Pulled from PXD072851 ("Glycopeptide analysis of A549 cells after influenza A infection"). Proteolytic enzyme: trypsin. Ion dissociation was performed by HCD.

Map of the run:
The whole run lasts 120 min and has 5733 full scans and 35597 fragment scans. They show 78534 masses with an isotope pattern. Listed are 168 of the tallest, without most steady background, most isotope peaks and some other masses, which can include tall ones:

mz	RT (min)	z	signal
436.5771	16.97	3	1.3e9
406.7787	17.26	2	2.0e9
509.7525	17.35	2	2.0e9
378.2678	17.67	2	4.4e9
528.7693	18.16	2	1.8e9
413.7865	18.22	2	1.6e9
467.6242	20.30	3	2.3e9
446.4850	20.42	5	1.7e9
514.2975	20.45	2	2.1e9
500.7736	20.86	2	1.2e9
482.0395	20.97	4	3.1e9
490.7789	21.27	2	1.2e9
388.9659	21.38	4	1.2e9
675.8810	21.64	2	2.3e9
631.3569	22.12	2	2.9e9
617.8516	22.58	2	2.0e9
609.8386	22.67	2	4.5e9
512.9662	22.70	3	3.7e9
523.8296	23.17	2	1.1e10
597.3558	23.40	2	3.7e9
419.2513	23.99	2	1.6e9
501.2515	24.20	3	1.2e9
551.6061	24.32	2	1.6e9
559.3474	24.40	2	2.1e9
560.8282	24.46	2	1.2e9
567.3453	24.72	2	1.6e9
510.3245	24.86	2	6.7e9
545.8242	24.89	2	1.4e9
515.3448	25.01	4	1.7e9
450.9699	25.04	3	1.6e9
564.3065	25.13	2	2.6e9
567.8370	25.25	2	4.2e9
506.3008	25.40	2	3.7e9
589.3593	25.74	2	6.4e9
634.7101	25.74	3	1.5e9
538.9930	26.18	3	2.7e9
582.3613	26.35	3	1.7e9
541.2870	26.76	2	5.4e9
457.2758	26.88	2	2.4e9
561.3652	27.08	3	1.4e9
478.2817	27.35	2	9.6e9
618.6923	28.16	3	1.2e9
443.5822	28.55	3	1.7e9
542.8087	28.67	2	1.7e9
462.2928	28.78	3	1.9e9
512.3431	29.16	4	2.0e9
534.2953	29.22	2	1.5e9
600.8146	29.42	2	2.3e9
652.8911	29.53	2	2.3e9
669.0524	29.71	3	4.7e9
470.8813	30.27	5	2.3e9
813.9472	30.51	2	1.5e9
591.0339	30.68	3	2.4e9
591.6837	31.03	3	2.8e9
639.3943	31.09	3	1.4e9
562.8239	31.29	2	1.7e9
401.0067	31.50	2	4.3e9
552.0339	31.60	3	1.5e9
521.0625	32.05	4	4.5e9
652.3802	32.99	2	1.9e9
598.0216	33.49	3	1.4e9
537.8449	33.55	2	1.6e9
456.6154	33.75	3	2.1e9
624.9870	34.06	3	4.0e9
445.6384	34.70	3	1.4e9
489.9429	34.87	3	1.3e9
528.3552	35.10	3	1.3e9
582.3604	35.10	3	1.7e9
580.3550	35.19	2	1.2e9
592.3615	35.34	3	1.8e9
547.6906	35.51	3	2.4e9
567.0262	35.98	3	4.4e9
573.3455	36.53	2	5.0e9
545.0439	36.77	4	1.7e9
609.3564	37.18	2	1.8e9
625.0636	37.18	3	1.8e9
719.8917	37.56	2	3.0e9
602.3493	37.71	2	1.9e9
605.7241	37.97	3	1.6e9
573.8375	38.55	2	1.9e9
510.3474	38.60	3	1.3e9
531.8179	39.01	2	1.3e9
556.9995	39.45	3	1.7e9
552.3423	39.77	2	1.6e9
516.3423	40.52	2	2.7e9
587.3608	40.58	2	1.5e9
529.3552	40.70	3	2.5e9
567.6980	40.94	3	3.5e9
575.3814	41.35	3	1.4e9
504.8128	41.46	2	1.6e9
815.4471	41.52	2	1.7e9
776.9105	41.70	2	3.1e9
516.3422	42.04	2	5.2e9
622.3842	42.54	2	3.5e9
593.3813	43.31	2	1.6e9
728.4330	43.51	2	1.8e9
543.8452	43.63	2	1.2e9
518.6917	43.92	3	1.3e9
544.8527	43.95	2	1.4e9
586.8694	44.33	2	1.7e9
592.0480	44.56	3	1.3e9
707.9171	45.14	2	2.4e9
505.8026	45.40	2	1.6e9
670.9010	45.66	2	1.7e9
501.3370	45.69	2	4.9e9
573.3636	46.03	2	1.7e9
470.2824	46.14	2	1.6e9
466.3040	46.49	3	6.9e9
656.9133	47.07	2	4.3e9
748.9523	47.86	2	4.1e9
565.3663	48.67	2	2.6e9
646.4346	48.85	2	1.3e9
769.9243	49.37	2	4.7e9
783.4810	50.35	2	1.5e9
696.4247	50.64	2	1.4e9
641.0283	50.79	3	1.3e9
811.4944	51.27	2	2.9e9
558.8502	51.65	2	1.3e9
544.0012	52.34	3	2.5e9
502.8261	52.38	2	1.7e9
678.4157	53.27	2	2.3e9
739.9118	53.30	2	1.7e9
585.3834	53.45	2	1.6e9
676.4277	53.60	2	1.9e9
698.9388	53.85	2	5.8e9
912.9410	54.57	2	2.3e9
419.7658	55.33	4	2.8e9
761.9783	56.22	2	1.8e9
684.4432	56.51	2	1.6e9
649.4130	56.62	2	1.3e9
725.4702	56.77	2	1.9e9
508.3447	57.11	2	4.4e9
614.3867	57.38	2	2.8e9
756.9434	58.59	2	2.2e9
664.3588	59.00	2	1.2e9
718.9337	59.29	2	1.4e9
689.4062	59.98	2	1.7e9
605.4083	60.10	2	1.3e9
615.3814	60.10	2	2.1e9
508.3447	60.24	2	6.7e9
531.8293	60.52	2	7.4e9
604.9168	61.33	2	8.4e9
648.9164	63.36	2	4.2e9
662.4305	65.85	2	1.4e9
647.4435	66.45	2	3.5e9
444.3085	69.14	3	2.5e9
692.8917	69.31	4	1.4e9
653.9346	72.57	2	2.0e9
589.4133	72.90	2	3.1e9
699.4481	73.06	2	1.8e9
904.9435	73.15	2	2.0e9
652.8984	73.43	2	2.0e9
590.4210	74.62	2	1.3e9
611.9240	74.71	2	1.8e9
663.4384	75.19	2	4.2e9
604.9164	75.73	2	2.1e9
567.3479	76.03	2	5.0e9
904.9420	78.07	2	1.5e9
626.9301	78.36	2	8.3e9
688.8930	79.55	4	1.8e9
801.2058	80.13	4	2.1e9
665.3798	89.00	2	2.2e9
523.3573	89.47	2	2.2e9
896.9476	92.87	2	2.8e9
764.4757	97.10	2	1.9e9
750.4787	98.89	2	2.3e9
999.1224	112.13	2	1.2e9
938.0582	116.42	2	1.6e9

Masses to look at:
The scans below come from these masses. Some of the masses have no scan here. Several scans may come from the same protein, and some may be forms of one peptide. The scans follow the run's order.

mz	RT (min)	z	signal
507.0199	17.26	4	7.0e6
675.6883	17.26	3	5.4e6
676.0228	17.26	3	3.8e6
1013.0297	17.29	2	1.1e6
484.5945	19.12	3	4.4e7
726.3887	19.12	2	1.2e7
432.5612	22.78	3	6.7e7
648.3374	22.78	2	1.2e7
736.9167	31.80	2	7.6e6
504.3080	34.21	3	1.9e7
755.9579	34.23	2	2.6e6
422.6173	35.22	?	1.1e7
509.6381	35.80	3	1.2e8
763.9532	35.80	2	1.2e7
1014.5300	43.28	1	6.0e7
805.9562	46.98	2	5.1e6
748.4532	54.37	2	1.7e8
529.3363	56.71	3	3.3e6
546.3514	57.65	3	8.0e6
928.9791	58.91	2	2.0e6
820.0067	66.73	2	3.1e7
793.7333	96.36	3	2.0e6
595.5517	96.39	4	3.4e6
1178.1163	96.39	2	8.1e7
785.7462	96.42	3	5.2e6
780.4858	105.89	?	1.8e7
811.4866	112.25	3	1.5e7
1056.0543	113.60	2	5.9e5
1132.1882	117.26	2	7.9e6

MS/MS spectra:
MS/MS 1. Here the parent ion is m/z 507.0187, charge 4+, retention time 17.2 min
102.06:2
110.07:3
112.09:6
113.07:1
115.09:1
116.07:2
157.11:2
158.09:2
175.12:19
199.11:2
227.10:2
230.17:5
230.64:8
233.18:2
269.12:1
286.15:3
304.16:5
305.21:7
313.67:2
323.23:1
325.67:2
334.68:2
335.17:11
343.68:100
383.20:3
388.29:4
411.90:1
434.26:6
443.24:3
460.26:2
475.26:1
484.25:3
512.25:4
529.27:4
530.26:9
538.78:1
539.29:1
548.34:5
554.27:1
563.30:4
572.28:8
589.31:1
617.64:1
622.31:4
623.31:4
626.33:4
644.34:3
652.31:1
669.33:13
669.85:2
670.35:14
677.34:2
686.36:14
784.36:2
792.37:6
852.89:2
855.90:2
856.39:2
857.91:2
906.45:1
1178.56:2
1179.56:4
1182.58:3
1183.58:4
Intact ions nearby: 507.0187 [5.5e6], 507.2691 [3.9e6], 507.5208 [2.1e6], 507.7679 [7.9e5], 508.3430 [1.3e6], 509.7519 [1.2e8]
Ion assignments:
- 175.12: y1
- 304.16: y2
- 460.26: y3
- 230.64: y3++
- 589.31: y4
- 686.36: y5
- 343.68: y5++
- 411.90: y7+++
- 434.26: b1
- 563.30: b2
- 677.34: b3
- 792.37: b4
- 670.35: b6++
- 157.11: y1-H2O
- 158.09: y1-NH3
- 286.15: y2-H2O
- 443.24: y3-NH3
- 572.28: y4-NH3
- 669.33: y5-NH3
- 334.68: y5-H2O++
- 335.17: y5-NH3++
- 784.36: y6-NH3
- 199.11: internal PE-CO
- 227.10: internal PE
- 383.20: internal PER
- 512.25: internal PERE
- 548.34: internal DK[+304.2071]
- 102.06: imm. E
- 112.09: imm. R-NH3
- 305.21: cleaved tag
Putative peptide: [+304.2071]-EENDK[+304.2071]DPERER - 0.99
Protein: Eukaryotic translation initiation factor 3 subunit A (EIF3A, Q14152)

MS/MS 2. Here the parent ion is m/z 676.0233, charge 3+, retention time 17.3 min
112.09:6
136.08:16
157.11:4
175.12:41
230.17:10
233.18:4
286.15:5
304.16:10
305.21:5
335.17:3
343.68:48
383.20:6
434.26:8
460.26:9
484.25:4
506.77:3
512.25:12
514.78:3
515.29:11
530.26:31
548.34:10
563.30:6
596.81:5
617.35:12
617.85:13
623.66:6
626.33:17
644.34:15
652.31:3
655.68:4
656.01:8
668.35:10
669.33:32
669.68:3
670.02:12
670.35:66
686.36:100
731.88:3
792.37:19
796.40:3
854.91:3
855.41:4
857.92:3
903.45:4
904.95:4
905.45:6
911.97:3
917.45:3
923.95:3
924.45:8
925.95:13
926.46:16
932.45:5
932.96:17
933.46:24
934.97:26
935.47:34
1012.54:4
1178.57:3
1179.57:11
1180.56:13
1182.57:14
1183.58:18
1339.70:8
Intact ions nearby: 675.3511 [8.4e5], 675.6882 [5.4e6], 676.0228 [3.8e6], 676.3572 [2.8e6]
Ion assignments:
- 175.12: y1
- 304.16: y2
- 460.26: y3
- 686.36: y5
- 343.68: y5++
- 617.35: y7++
- 731.88: y9++
- 796.40: y10++
- 434.26: b1
- 563.30: b2
- 792.37: b4
- 1339.70: b6
- 670.35: b6++
- 157.11: y1-H2O
- 286.15: y2-H2O
- 668.35: y5-H2O
- 669.33: y5-NH3
- 335.17: y5-NH3++
- 917.45: b10-NH3++
- 669.68: parent-H2O+++
- 670.02: parent-NH3+++
- 383.20: internal PER
- 512.25: internal PERE
- 548.34: internal DK[+304.2071]
- 112.09: imm. R-NH3
- 305.21: cleaved tag
- 617.85: y7++ 13C
Putative peptide: [+304.2071]-EENDK[+304.2071]DPERER isolated at M+1 - 0.99
Protein: Eukaryotic translation initiation factor 3 subunit A (EIF3A, Q14152)

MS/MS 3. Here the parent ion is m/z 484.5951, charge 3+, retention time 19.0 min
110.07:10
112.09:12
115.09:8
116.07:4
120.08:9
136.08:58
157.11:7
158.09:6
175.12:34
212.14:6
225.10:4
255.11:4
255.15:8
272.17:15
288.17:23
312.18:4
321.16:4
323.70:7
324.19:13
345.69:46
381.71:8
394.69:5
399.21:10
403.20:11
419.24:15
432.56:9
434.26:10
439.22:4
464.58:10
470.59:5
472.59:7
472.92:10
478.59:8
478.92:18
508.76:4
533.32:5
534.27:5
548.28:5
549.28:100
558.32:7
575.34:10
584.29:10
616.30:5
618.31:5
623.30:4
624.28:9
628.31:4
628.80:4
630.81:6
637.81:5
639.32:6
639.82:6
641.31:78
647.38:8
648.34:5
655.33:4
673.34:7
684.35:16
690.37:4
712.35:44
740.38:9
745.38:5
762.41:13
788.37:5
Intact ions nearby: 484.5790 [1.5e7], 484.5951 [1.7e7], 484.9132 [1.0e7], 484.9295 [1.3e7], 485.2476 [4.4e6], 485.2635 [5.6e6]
Ion assignments:
- 175.12: y1
- 272.17: y2
- 419.24: y3
- 575.34: y4
- 288.17: y4++
- 690.37: y5
- 345.69: y5++
- 403.20: y6++
- 647.38: b3
- 324.19: b3++
- 762.41: b4
- 381.71: b4++
- 439.22: b5++
- 157.11: y1-H2O
- 158.09: y1-NH3
- 255.15: y2-NH3
- 558.32: y4-NH3
- 673.34: y5-NH3
- 788.37: y6-NH3
- 394.69: y6-NH3++
- 745.38: b4-NH3
- 508.76: b6-NH3++
- 478.59: parent-H2O+++
- 478.92: parent-NH3+++
- 112.09: imm. R-NH3
- 120.08: imm. F
Putative peptide: [+304.2071]-RADDDRFPR - 0.99
Protein: Eukaryotic translation initiation factor 3 subunit A (EIF3A, Q14152)
Looks chimeric with: [+304.2071]-EDYVGGQSHR, charge 3, m/z 484.58; its peaks: y2 312.18, y3 399.21, b2 549.28, y5 584.29, y6 641.31, b3 712.35, y7 740.38

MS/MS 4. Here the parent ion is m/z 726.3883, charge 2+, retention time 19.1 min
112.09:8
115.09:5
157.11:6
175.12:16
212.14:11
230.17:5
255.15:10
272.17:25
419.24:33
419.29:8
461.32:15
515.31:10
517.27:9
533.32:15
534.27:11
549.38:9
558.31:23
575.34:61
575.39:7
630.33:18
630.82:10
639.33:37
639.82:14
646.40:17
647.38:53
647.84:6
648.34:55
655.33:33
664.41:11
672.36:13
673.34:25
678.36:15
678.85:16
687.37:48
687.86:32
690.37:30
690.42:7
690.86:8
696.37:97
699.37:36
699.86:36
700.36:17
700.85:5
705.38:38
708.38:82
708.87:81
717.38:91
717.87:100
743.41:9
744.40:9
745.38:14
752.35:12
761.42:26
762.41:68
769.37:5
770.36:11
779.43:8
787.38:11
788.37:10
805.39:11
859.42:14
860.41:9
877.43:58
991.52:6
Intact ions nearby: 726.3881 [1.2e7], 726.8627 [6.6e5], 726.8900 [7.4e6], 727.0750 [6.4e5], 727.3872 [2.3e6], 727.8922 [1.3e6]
Same neutral mass as scan 3, at another charge and at about the same time. Shared peaks include that scan's b3, b4, y1, y2, y3, y4 and y5.
Ion assignments:
- 175.12: y1
- 272.17: y2
- 419.24: y3
- 575.34: y4
- 690.37: y5
- 805.39: y6
- 461.32: b1
- 647.38: b3
- 762.41: b4
- 877.43: b5
- 517.27: b6++
- 639.33: b8++
- 157.11: y1-H2O
- 255.15: y2-NH3
- 558.31: y4-NH3
- 672.36: y5-H2O
- 673.34: y5-NH3
- 787.38: y6-H2O
- 788.37: y6-NH3
- 744.40: b4-H2O
- 745.38: b4-NH3
- 859.42: b5-H2O
- 860.41: b5-NH3
- 630.33: b8-H2O++
- 630.82: b8-NH3++
- 717.38: parent-H2O++
- 717.87: parent-NH3++
- 112.09: imm. R-NH3
Putative peptide: [+304.2071]-RADDDRFPR - 0.99
Protein: Eukaryotic translation initiation factor 3 subunit A (EIF3A, Q14152)

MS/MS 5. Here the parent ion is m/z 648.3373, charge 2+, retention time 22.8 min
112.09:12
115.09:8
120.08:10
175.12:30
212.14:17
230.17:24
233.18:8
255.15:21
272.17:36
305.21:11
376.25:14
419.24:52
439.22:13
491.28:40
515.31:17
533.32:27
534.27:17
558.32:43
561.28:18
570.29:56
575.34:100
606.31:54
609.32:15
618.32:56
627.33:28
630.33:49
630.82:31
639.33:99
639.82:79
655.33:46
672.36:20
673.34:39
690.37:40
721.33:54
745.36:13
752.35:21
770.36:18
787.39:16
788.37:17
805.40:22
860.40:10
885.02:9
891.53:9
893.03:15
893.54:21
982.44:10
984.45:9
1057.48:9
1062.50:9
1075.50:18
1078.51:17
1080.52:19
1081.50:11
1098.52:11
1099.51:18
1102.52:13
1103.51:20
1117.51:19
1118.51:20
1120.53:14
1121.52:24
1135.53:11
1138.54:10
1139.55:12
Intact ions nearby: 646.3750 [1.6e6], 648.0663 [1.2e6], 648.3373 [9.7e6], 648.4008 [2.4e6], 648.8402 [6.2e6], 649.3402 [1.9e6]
Against scan 4, this peptide measures about 156.10 Da lighter. The peaks in common include that scan's y1, y2, y3, y4, y5 and y6. Shifted by that mass, divided by the ion's charge: that scan's b3 to 491.28 (b2 here), b4 to 606.31 (b3 here), b5 to 721.33 (b4 here), b6++ to 439.22 (b5++ here), b8++ to 561.28 (b7++ here).
Ion assignments:
- 175.12: y1
- 272.17: y2
- 419.24: y3
- 575.34: y4
- 690.37: y5
- 805.40: y6
- 376.25: b1
- 491.28: b2
- 606.31: b3
- 721.33: b4
- 439.22: b5++
- 561.28: b7++
- 255.15: y2-NH3
- 558.32: y4-NH3
- 672.36: y5-H2O
- 673.34: y5-NH3
- 787.39: y6-H2O
- 788.37: y6-NH3
- 860.40: b5-NH3
- 639.33: parent-H2O++
- 639.82: parent-NH3++
- 112.09: imm. R-NH3
- 120.08: imm. F
- 305.21: cleaved tag
Putative peptide: [+304.2071]-ADDDRFPR - 0.99
Protein: Eukaryotic translation initiation factor 3 subunit A (EIF3A, Q14152)

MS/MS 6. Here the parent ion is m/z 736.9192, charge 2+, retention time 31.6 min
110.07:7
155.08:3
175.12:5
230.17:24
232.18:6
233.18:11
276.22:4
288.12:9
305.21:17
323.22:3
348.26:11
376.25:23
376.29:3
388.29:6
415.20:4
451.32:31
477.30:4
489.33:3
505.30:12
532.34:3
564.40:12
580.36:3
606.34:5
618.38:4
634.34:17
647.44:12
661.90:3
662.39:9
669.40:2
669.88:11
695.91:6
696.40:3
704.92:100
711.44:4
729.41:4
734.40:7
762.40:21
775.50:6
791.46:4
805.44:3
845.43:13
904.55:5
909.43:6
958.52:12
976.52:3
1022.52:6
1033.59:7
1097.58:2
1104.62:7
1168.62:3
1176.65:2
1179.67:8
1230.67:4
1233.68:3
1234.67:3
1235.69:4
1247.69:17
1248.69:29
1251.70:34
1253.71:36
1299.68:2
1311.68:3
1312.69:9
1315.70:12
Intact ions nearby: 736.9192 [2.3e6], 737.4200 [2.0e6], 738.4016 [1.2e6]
Ion assignments:
- 451.32: y1
- 564.40: y2
- 711.44: y3
- 1097.58: y6
- 376.25: b1
- 505.30: b2
- 634.34: b3
- 762.40: b4
- 909.43: b5
- 1022.52: b6
- 647.44: y3-CH4SO
- 775.50: y4-CH4SO
- 904.55: y5-CH4SO
- 1033.59: y6-CH4SO
- 845.43: b5-CH4SO
- 958.52: b6-CH4SO
- 348.26: a1
- 477.30: a2
- 606.34: a3
- 734.40: a4
- 704.92: parent-CH4SO++
- 305.21: cleaved tag
Putative peptide: [+304.2071]-AEEQM[+15.9949]LK[+304.2071] - 0.99
Protein: Eukaryotic translation initiation factor 3 subunit A (EIF3A, Q14152)

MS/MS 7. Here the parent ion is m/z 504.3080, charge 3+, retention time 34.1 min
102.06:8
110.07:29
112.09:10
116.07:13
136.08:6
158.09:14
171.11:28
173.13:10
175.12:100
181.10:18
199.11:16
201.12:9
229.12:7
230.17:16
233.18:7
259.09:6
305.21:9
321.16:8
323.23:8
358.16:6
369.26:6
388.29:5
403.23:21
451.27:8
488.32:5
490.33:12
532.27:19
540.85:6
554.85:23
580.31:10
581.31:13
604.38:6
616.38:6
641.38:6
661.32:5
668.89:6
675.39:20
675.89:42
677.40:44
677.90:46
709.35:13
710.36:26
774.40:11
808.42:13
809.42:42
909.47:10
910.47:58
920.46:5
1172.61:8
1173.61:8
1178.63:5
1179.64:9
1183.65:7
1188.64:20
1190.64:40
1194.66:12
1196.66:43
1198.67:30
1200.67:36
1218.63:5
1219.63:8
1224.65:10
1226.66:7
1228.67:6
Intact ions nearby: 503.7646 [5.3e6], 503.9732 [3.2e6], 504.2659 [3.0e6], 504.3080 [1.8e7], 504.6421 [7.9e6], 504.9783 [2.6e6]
Ion assignments:
- 175.12: y1
- 403.23: y3
- 532.27: y4
- 661.32: y5
- 774.40: y6
- 369.26: b1++
- 490.33: b3++
- 554.85: b4++
- 604.38: b5++
- 158.09: y1-NH3
- 358.16: internal EEV
- 102.06: imm. E
- 112.09: imm. R-NH3
- 305.21: cleaved tag
Putative peptide: [+304.2071]-K[+304.2071]LEEVER - 0.99
Protein: Eukaryotic translation initiation factor 3 subunit A (EIF3A, Q14152) (or a close relative)

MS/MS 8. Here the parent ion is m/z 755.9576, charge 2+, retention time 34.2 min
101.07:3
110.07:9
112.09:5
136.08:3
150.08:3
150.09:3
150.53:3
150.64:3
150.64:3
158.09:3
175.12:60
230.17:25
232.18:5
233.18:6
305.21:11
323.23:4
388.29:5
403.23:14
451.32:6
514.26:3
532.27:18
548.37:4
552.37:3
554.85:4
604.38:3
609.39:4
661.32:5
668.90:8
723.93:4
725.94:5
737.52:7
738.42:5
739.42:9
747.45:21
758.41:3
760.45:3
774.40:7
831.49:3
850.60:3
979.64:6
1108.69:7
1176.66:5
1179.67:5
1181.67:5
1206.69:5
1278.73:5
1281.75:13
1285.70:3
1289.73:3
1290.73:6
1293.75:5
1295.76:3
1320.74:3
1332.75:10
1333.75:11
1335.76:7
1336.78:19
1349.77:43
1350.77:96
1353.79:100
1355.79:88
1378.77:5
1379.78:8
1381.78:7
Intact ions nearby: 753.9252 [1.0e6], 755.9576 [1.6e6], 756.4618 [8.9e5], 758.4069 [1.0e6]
Same neutral mass as scan 7, at another charge and at about the same time. The peaks in common include scan 7's b4++, b5++, y1, y3, y4, y5 and y6.
Ion assignments:
- 175.12: y1
- 403.23: y3
- 532.27: y4
- 661.32: y5
- 774.40: y6
- 737.52: b1
- 850.60: b2
- 979.64: b3
- 1108.69: b4
- 554.85: b4++
- 604.38: b5++
- 668.90: b6++
- 158.09: y1-NH3
- 514.26: y4-H2O
- 747.45: parent-NH3++
- 112.09: imm. R-NH3
- 305.21: cleaved tag
Putative peptide: [+304.2071]-K[+304.2071]LEEVER - 0.99
Protein: Eukaryotic translation initiation factor 3 subunit A (EIF3A, Q14152) (or a close relative)

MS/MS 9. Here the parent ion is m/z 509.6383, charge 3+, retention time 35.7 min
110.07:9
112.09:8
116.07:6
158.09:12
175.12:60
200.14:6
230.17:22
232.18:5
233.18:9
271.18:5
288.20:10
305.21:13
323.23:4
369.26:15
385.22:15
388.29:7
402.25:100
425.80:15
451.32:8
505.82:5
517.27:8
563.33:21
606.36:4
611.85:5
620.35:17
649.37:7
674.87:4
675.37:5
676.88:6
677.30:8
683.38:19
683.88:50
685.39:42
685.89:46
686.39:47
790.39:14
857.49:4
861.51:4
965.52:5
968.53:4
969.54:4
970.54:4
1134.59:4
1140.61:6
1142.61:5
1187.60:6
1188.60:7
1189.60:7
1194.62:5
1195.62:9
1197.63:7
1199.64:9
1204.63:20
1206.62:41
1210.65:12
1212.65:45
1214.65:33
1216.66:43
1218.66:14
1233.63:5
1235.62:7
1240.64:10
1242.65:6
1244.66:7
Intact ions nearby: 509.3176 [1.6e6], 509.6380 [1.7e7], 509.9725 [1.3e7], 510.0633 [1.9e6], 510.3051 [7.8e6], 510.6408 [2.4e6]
Ion assignments:
- 175.12: y1
- 288.20: y2
- 402.25: y3
- 517.27: y4
- 677.30: y5
- 790.39: y6
- 369.26: b1++
- 425.80: b2++
- 505.82: b3++
- 563.33: b4++
- 620.35: b5++
- 158.09: y1-NH3
- 271.18: y2-NH3
- 385.22: y3-NH3
- 112.09: imm. R-NH3
- 305.21: cleaved tag
Putative peptide: [+304.2071]-K[+304.2071]LC[+57.0215]DNLR - 0.99
Protein: Eukaryotic translation initiation factor 3 subunit A (EIF3A, Q14152)

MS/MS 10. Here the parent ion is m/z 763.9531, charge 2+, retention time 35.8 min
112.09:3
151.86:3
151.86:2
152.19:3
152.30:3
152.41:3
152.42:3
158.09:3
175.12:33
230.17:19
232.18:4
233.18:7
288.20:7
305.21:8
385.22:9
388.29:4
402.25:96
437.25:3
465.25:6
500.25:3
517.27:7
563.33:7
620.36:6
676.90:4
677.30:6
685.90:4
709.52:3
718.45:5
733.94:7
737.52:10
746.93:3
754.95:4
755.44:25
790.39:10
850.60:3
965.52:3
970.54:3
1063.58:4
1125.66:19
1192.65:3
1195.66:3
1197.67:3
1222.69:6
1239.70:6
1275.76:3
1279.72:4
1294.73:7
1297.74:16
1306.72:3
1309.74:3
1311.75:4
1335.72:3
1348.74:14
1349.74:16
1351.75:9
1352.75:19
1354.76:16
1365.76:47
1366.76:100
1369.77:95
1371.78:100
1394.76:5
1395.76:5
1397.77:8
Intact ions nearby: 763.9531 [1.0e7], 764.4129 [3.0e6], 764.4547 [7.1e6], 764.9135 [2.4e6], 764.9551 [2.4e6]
The same neutral mass as scan 9, in a different charge state and at about the same time. The peaks in common include scan 9's b4++, b5++, y1, y2, y3, y4, y5 and y6.
Ion assignments:
- 175.12: y1
- 288.20: y2
- 402.25: y3
- 517.27: y4
- 677.30: y5
- 790.39: y6
- 737.52: b1
- 850.60: b2
- 1125.66: b4
- 563.33: b4++
- 1239.70: b5
- 620.36: b5++
- 676.90: b6++
- 158.09: y1-NH3
- 385.22: y3-NH3
- 500.25: y4-NH3
- 709.52: a1
- 754.95: parent-H2O++
- 755.44: parent-NH3++
- 112.09: imm. R-NH3
- 305.21: cleaved tag
Putative peptide: [+304.2071]-K[+304.2071]LC[+57.0215]DNLR - 0.99
Protein: Eukaryotic translation initiation factor 3 subunit A (EIF3A, Q14152)

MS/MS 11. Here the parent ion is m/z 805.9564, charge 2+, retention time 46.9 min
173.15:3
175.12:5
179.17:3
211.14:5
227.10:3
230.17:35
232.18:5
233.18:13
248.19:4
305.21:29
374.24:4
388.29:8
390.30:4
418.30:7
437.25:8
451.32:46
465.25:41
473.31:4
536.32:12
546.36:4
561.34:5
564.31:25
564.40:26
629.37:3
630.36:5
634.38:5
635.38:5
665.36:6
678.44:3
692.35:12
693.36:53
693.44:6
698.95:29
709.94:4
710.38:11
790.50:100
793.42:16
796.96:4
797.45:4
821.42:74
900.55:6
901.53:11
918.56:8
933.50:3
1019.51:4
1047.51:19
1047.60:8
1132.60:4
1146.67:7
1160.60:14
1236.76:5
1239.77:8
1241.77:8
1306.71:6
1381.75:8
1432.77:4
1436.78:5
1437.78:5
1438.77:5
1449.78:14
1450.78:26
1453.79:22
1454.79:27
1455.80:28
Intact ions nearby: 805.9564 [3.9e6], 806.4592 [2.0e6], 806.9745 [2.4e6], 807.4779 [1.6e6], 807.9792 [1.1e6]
Ion assignments:
- 451.32: y1
- 564.40: y2
- 693.44: y3
- 790.50: y4
- 918.56: y5
- 1047.60: y6
- 1146.67: y7
- 465.25: b1
- 564.31: b2
- 693.36: b3
- 821.42: b4
- 1047.51: b6
- 1160.60: b7
- 900.55: y5-H2O
- 901.53: y5-NH3
- 437.25: a1
- 536.32: a2
- 665.36: a3
- 793.42: a4
- 1019.51: a6
- 1132.60: a7
- 796.96: parent-H2O++
- 797.45: parent-NH3++
- 227.10: internal PE
- 305.21: cleaved tag
Putative peptide: [+304.2071]-C[+57.0215]VEQPELK[+304.2071] - 0.99
Protein: Sortilin (SORT1, Q99523)

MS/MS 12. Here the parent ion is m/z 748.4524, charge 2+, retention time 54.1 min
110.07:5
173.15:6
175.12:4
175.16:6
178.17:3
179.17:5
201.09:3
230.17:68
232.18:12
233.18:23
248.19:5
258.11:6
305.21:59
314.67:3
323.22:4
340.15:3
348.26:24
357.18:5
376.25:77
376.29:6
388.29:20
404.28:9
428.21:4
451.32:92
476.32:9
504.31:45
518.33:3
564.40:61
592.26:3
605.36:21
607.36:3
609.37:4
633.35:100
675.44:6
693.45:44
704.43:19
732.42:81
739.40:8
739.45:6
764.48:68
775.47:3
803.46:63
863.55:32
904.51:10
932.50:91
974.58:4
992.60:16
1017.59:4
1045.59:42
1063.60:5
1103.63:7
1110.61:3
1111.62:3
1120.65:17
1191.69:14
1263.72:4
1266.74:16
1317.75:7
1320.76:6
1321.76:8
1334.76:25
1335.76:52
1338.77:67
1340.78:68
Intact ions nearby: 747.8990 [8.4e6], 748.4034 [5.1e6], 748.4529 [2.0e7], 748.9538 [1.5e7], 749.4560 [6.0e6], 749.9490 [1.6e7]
Ion assignments:
- 451.32: y1
- 564.40: y2
- 693.45: y3
- 764.48: y4
- 863.55: y5
- 992.60: y6
- 1120.65: y7
- 376.25: b1
- 504.31: b2
- 633.35: b3
- 732.42: b4
- 803.46: b5
- 932.50: b6
- 1045.59: b7
- 675.44: y3-H2O
- 974.58: y6-H2O
- 1103.63: y7-NH3
- 348.26: a1
- 476.32: a2
- 605.36: a3
- 704.43: a4
- 775.47: a5
- 904.51: a6
- 1017.59: a7
- 739.45: parent-H2O++
- 201.09: internal AE
- 258.11: internal QE
- 357.18: internal QEV
- 428.21: internal QEVA
- 305.21: cleaved tag
Putative peptide: [+304.2071]-AQEVAELK[+304.2071] - 0.99
Protein: pre-rRNA 2'-O-ribose RNA methyltransferase FTSJ3 (FTSJ3, Q8IY81)

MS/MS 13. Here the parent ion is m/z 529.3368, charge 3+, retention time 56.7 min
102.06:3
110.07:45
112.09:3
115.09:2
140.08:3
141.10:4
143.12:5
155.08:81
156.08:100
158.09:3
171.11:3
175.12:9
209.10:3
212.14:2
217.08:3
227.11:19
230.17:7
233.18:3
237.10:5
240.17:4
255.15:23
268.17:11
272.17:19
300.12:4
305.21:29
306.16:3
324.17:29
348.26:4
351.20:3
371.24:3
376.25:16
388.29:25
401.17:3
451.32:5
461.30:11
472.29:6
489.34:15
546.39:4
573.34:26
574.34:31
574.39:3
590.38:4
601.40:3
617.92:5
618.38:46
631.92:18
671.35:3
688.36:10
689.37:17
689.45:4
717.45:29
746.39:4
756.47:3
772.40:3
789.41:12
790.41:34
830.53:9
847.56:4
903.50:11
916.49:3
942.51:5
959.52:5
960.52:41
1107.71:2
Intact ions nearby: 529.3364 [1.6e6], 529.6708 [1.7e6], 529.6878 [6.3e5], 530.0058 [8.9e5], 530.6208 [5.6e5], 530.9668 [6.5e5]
Ion assignments:
- 156.08: y1
- 227.11: y2
- 324.17: y3
- 756.47: y4
- 376.25: b1
- 489.34: b2
- 618.38: b3
- 717.45: b4
- 830.53: b5
- 631.92: b6++
- 209.10: y2-H2O
- 306.16: y3-H2O
- 348.26: a1
- 590.38: a3
- 689.45: a4
- 601.40: internal K[+304.2071]PA
- 102.06: imm. E
- 110.07: imm. H
- 305.21: cleaved tag
Putative peptide: [+304.2071]-ALEVIK[+304.2071]PAH - 0.99
Protein: Eukaryotic translation initiation factor 3 subunit A (EIF3A, Q14152)

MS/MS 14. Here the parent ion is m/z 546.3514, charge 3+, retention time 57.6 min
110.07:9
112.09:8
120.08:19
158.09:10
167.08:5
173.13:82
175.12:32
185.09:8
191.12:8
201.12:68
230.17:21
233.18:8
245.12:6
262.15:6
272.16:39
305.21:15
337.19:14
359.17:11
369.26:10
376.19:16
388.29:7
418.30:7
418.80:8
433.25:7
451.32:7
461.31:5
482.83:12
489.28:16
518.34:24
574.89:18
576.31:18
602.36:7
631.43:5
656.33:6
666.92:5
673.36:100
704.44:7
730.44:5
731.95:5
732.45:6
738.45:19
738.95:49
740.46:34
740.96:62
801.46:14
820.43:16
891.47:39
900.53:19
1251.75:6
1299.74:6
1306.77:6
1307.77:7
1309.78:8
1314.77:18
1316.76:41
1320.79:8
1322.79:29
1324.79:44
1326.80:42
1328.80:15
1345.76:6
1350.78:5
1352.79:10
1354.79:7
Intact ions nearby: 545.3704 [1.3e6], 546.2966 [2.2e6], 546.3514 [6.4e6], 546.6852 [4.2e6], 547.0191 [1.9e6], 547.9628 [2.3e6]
Ion assignments:
- 175.12: y1
- 262.15: y2
- 376.19: y3
- 489.28: y4
- 602.36: y5
- 801.46: y7
- 900.53: y8
- 369.26: b1++
- 418.80: b2++
- 482.83: b3++
- 518.34: b4++
- 574.89: b5++
- 631.43: b6++
- 158.09: y1-NH3
- 245.12: y2-NH3
- 359.17: y3-NH3
- 112.09: imm. R-NH3
- 305.21: cleaved tag
Putative peptide: [+304.2071]-K[+304.2071]VQALLNSR - 0.99
Protein: Unconventional myosin-Vc (MYO5C, Q9NQX4)

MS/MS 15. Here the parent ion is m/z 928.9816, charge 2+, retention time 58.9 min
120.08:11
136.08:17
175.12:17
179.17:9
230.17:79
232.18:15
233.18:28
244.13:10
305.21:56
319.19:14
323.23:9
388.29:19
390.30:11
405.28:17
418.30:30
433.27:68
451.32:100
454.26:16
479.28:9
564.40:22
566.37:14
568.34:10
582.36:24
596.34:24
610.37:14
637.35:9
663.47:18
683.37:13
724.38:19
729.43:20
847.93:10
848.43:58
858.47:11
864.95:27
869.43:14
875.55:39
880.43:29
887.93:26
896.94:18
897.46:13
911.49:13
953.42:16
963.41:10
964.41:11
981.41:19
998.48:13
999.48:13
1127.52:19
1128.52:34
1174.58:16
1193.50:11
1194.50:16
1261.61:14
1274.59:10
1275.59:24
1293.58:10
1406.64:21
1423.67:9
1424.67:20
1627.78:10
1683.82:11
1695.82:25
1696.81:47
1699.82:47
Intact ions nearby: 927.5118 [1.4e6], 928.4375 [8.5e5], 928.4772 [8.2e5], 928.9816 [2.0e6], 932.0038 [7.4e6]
Ion assignments:
- 451.32: y1
- 582.36: y2
- 729.43: y3
- 858.47: y4
- 1423.67: y9
- 433.27: b1
- 596.34: b2
- 683.37: b3
- 869.43: b5
- 998.48: b6
- 1127.52: b7
- 1274.59: b8
- 1406.64: y9-NH3
- 405.28: a1
- 568.34: a2
- 120.08: imm. F
- 136.08: imm. Y
- 305.21: cleaved tag
- 999.48: b6 13C
- 1128.52: b7 13C
- 1275.59: b8 13C
- 1424.67: y9 13C
Putative peptide: [+304.2071]-QYSGEEEFMK[+304.2071] isolated at M+1 - 0.90
Protein: Unconventional myosin-Vc (MYO5C, Q9NQX4)

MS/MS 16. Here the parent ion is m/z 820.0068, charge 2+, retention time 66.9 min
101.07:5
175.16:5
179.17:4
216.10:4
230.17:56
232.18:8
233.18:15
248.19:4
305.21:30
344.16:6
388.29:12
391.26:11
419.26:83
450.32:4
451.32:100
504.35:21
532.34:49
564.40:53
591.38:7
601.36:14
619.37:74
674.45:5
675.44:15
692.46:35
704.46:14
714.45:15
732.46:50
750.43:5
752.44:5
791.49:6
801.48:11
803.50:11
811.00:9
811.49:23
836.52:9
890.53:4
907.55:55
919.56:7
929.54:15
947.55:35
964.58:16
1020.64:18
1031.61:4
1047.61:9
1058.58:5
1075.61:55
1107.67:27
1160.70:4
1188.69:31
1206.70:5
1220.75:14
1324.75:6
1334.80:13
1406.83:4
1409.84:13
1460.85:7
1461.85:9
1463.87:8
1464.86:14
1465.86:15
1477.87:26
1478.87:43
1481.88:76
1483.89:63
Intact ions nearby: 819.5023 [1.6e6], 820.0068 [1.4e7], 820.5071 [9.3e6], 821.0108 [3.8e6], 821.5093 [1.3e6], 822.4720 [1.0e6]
Ion assignments:
- 451.32: y1
- 564.40: y2
- 692.46: y3
- 907.55: y5
- 1020.64: y6
- 1107.67: y7
- 1220.75: y8
- 419.26: b1
- 532.34: b2
- 619.37: b3
- 732.46: b4
- 947.55: b6
- 1075.61: b7
- 1188.69: b8
- 674.45: y3-H2O
- 675.44: y3-NH3
- 803.50: y4-NH3
- 890.53: y5-NH3
- 601.36: b3-H2O
- 714.45: b4-H2O
- 801.48: b5-H2O
- 929.54: b6-H2O
- 1058.58: b7-NH3
- 391.26: a1
- 504.35: a2
- 591.38: a3
- 704.46: a4
- 919.56: a6
- 1047.61: a7
- 1160.70: a8
- 811.00: parent-H2O++
- 811.49: parent-NH3++
- 216.10: internal SQ
- 344.16: internal SQQ
- 101.07: imm. Q
- 305.21: cleaved tag
Putative peptide: [+304.2071]-NLSLSQQLK[+304.2071] - 0.99
Protein: Phosphopentomutase (PGM2, Q96G03)

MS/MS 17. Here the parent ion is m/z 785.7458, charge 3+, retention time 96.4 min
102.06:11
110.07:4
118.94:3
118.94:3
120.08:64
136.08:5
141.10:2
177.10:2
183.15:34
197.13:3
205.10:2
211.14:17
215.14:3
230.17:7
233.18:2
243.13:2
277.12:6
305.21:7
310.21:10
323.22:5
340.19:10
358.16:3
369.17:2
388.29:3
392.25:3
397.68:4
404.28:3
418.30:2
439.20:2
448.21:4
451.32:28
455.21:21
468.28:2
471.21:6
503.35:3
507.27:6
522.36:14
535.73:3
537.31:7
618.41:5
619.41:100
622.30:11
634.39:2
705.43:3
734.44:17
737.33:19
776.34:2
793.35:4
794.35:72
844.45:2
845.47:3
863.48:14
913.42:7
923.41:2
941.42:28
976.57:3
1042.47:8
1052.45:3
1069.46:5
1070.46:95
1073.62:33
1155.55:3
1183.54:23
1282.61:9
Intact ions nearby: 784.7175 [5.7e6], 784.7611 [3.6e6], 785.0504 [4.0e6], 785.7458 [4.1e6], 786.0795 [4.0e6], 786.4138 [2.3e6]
Ion assignments:
- 451.32: y1
- 522.36: y2
- 619.41: y3
- 310.21: y3++
- 734.44: y4
- 863.48: y5
- 976.57: y6
- 1073.62: y7
- 537.31: y7++
- 392.25: b1
- 507.27: b2
- 622.30: b3
- 737.33: b4
- 794.35: b5
- 941.42: b6
- 1070.46: b7
- 1183.54: b8
- 1282.61: b9
- 845.47: y5-H2O
- 776.34: b5-H2O
- 923.41: b6-H2O
- 1052.45: b7-H2O
- 913.42: a6
- 1042.47: a7
- 1155.55: a8
- 177.10: internal GF-CO
- 183.15: internal PI-CO
- 197.13: internal VP
- 205.10: internal GF
- 211.14: internal PI
- 215.14: internal EI-CO
- 243.13: internal EI
- 277.12: internal FE
- 340.19: internal PIE
- 358.16: internal IED
- 455.21: internal PIED
- 102.06: imm. E
- 120.08: imm. F
- 305.21: cleaved tag
Putative peptide: [+304.2071]-SDDDGFEIVPIEDPAK[+304.2071] - 0.99
Protein: pre-rRNA 2'-O-ribose RNA methyltransferase FTSJ3 (FTSJ3, Q8IY81)

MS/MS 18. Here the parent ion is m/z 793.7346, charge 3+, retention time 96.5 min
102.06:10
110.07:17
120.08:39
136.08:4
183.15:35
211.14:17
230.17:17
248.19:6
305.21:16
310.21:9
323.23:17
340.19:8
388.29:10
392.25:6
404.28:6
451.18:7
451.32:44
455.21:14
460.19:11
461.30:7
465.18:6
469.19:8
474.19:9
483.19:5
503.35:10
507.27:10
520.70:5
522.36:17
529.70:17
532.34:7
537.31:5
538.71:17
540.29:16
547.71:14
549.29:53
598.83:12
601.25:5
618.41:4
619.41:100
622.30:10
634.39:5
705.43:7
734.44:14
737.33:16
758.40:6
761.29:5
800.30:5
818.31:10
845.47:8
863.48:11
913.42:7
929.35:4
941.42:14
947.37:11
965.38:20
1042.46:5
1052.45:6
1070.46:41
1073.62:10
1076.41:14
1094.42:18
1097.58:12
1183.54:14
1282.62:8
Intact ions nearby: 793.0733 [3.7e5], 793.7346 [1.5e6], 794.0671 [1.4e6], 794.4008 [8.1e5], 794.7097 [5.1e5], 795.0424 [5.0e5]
Relative to scan 17, this peptide measures about 23.97 Da heavier. The peaks in common include that scan's b7, b8, b9, y1, y2, y3, y3++ and y4. Moved by the same mass, divided by the ion's charge: that scan's y7 to 1097.58, y7++ to 549.29.
Ion assignments:
- 451.32: y1
- 522.36: y2
- 619.41: y3
- 310.21: y3++
- 734.44: y4
- 1097.58: y7
- 549.29: y7++
- 598.83: y8++
- 392.25: b1
- 507.27: b2
- 622.30: b3
- 737.33: b4
- 941.42: b6
- 1070.46: b7
- 1183.54: b8
- 1282.62: b9
- 540.29: y7-H2O++
- 1052.45: b7-H2O
- 913.42: a6
- 183.15: internal PI-CO
- 211.14: internal PI
- 102.06: imm. E
- 120.08: imm. F
- 305.21: cleaved tag
Putative peptide: [+304.2071]-SDDDGFEIVPIEDPAK[+304.2071] with an aluminium ion in place of three protons (+23.958 Da); the site is not settled - 0.90
Protein: pre-rRNA 2'-O-ribose RNA methyltransferase FTSJ3 (FTSJ3, Q8IY81)

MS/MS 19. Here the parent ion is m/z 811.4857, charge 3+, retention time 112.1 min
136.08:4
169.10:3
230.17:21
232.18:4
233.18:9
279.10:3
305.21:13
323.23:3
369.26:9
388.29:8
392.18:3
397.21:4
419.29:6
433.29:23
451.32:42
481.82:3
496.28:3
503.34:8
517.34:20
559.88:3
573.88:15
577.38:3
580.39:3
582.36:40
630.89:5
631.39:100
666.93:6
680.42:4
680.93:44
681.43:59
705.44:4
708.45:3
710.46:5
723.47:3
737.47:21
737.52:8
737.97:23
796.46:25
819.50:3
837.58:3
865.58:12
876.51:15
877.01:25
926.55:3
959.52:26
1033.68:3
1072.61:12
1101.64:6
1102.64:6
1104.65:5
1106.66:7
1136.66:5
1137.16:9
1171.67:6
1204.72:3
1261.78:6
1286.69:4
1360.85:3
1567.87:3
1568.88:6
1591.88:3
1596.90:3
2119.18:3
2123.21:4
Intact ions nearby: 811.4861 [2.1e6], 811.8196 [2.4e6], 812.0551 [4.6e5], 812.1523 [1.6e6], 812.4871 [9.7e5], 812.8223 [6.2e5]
Ion assignments:
- 451.32: y1
- 582.36: y2
- 681.43: y3
- 796.46: y4
- 959.52: y5
- 1072.61: y6
- 1171.67: y7
- 1286.69: y8
- 1567.87: y11
- 737.52: b1
- 369.26: b1++
- 865.58: b2
- 433.29: b2++
- 481.82: b3++
- 517.34: b4++
- 573.88: b5++
- 1261.78: b6
- 631.39: b6++
- 1360.85: b7
- 680.93: b7++
- 737.47: b8++
- 876.51: b10++
- 837.58: a2
- 169.10: internal PA
- 279.10: internal YD
- 392.18: internal LYD
- 397.21: internal PALD
- 496.28: internal PALDV
- 136.08: imm. Y
- 305.21: cleaved tag
- 737.97: b8++ 13C
- 877.01: b10++ 13C
- 1568.88: y11 13C
Putative peptide: [+304.2071]-K[+304.2071]QPALDVLYDVMK[+304.2071] - 0.99
Protein: Eukaryotic translation initiation factor 3 subunit A (EIF3A, Q14152)

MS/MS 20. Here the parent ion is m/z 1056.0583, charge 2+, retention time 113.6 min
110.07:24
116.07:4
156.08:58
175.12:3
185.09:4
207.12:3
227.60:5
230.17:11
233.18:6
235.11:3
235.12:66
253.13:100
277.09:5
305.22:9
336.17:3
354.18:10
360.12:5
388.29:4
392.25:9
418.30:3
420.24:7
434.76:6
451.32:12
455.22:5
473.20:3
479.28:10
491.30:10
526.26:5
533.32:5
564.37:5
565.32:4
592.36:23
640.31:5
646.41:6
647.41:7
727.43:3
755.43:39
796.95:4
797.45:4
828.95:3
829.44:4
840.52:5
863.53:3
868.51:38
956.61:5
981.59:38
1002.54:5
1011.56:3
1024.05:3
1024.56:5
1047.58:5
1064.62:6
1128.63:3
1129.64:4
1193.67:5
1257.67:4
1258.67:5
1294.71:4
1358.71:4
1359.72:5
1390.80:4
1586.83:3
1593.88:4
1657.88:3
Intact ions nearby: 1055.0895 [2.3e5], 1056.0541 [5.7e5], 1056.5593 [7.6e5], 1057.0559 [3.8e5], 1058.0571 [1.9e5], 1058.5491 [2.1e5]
Ion assignments:
- 156.08: y1
- 253.13: y2
- 354.18: y3
- 455.22: y4
- 526.26: y5
- 640.31: y6
- 392.25: b1
- 479.28: b2
- 592.36: b3
- 755.43: b4
- 868.51: b5
- 981.59: b6
- 1128.63: b7
- 1257.67: b8
- 235.12: y2-H2O
- 336.17: y3-H2O
- 1064.62: b7-CH4SO
- 1294.71: b9-CH4SO
- 564.37: a3
- 727.43: a4
- 840.52: a5
- 1024.05: parent-CH4SO++
- 277.09: internal M[+15.9949]E
- 110.07: imm. H
- 305.22: cleaved tag
- 1024.56: parent-CH4SO++ 13C
- 1129.64: b7 13C
- 1258.67: b8 13C
Putative peptide: [+304.2071]-SSLYLLM[+15.9949]ETLNATTPH - 0.99
Protein: Unconventional myosin-Vc (MYO5C, Q9NQX4)

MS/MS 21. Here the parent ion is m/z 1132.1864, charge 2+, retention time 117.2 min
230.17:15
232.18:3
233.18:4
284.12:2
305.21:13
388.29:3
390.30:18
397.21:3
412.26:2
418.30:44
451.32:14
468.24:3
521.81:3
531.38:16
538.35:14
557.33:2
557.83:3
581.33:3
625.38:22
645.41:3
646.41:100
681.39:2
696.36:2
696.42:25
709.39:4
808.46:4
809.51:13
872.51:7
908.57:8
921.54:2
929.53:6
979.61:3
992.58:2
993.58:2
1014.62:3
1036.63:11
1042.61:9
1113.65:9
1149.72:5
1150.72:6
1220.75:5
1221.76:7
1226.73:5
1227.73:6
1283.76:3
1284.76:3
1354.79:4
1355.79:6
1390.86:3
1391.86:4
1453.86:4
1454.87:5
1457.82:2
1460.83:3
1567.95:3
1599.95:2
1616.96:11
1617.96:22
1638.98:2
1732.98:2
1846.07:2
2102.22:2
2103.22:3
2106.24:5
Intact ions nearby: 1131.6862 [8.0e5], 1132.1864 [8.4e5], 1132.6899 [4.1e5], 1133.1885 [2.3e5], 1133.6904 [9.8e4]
Ion assignments:
- 451.32: y1
- 538.35: y2
- 625.38: y3
- 696.42: y4
- 809.51: y5
- 908.57: y6
- 979.61: y7
- 1036.63: y8
- 1149.72: y9
- 1220.75: y10
- 1390.86: y12
- 1616.96: y14
- 418.30: b1
- 531.38: b2
- 646.41: b3
- 872.51: b5
- 929.53: b6
- 1042.61: b7
- 1113.65: b8
- 1226.73: b9
- 1283.76: b10
- 1354.79: b11
- 1453.86: b12
- 390.30: a1
- 1014.62: a7
- 284.12: internal PEG
- 397.21: internal PEGL
- 468.24: internal PEGLA
- 581.33: internal PEGLAL
- 305.21: cleaved tag
- 1150.72: y9 13C
- 1221.76: y10 13C
- 1227.73: b9 13C
- 1284.76: b10 13C
- 1355.79: b11 13C
- 1391.86: y12 13C
- 1454.87: b12 13C
- 1617.96: y14 13C
Putative peptide: [+304.2071]-ILDPEGLALGAVIASSK[+304.2071] isolated at M+1 - 0.99
Protein: pre-rRNA 2'-O-ribose RNA methyltransferase FTSJ3 (FTSJ3, Q8IY81)

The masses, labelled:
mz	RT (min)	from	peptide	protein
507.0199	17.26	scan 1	[+304.2071]-EENDK[+304.2071]DPERER	EIF3A
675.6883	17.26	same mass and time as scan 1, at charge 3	[+304.2071]-EENDK[+304.2071]DPERER	EIF3A
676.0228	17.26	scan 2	[+304.2071]-EENDK[+304.2071]DPERER isolated at M+1	EIF3A
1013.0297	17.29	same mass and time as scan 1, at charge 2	[+304.2071]-EENDK[+304.2071]DPERER	EIF3A
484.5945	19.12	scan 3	[+304.2071]-RADDDRFPR	EIF3A
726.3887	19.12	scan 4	[+304.2071]-RADDDRFPR	EIF3A
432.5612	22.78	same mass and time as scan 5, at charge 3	[+304.2071]-ADDDRFPR	EIF3A
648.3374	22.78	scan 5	[+304.2071]-ADDDRFPR	EIF3A
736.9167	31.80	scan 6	[+304.2071]-AEEQM[+15.9949]LK[+304.2071]	EIF3A
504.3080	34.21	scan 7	[+304.2071]-K[+304.2071]LEEVER	EIF3A (or a close relative)
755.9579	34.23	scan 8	[+304.2071]-K[+304.2071]LEEVER	EIF3A (or a close relative)
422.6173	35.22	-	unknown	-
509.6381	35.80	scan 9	[+304.2071]-K[+304.2071]LC[+57.0215]DNLR	EIF3A
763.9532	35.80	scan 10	[+304.2071]-K[+304.2071]LC[+57.0215]DNLR	EIF3A
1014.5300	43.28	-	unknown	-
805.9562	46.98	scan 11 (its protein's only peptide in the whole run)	[+304.2071]-C[+57.0215]VEQPELK[+304.2071]	SORT1 (rests on one peptide)
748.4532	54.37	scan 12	[+304.2071]-AQEVAELK[+304.2071]	FTSJ3
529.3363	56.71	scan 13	[+304.2071]-ALEVIK[+304.2071]PAH	EIF3A
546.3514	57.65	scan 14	[+304.2071]-K[+304.2071]VQALLNSR	MYO5C
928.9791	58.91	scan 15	[+304.2071]-QYSGEEEFMK[+304.2071] isolated at M+1	MYO5C
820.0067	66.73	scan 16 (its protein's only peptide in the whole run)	[+304.2071]-NLSLSQQLK[+304.2071]	PGM2 (rests on one peptide)
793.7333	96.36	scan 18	[+304.2071]-SDDDGFEIVPIEDPAK[+304.2071] with an aluminium ion in place of three protons (+23.958 Da); the site is not settled	FTSJ3
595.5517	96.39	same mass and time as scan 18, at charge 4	[+304.2071]-SDDDGFEIVPIEDPAK[+304.2071] with an aluminium ion in place of three protons (+23.958 Da); the site is not settled	FTSJ3
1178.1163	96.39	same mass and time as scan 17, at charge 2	[+304.2071]-SDDDGFEIVPIEDPAK[+304.2071]	FTSJ3
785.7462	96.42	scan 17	[+304.2071]-SDDDGFEIVPIEDPAK[+304.2071]	FTSJ3
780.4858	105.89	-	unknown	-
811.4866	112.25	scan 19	[+304.2071]-K[+304.2071]QPALDVLYDVMK[+304.2071]	EIF3A
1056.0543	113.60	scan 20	[+304.2071]-SSLYLLM[+15.9949]ETLNATTPH	MYO5C
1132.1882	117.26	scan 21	[+304.2071]-ILDPEGLALGAVIASSK[+304.2071] isolated at M+1	FTSJ3

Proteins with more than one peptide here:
- Scans 1, 2, 3, 4, 5, 6, 7, 8, 9, 10, 13 and 19: 8 peptides of Eukaryotic translation initiation factor 3 subunit A (EIF3A, Q14152). These scans cover residues 24-36, 196-202, 533-541, 818-824, 850-856, 1151-1159 and 1217-1227 of its 1382 residues. 1 of the peptides could also come from a close relative.
- Scans 12, 17, 18 and 21: 3 peptides of pre-rRNA 2'-O-ribose RNA methyltransferase FTSJ3 (FTSJ3, Q8IY81). These scans cover residues 377-384, 644-659 and 662-678 of its 847 residues.
- Scans 14, 15 and 20: 3 peptides of Unconventional myosin-Vc (MYO5C, Q9NQX4). These scans cover residues 630-645, 1457-1466 and 1690-1698 of its 1742 residues.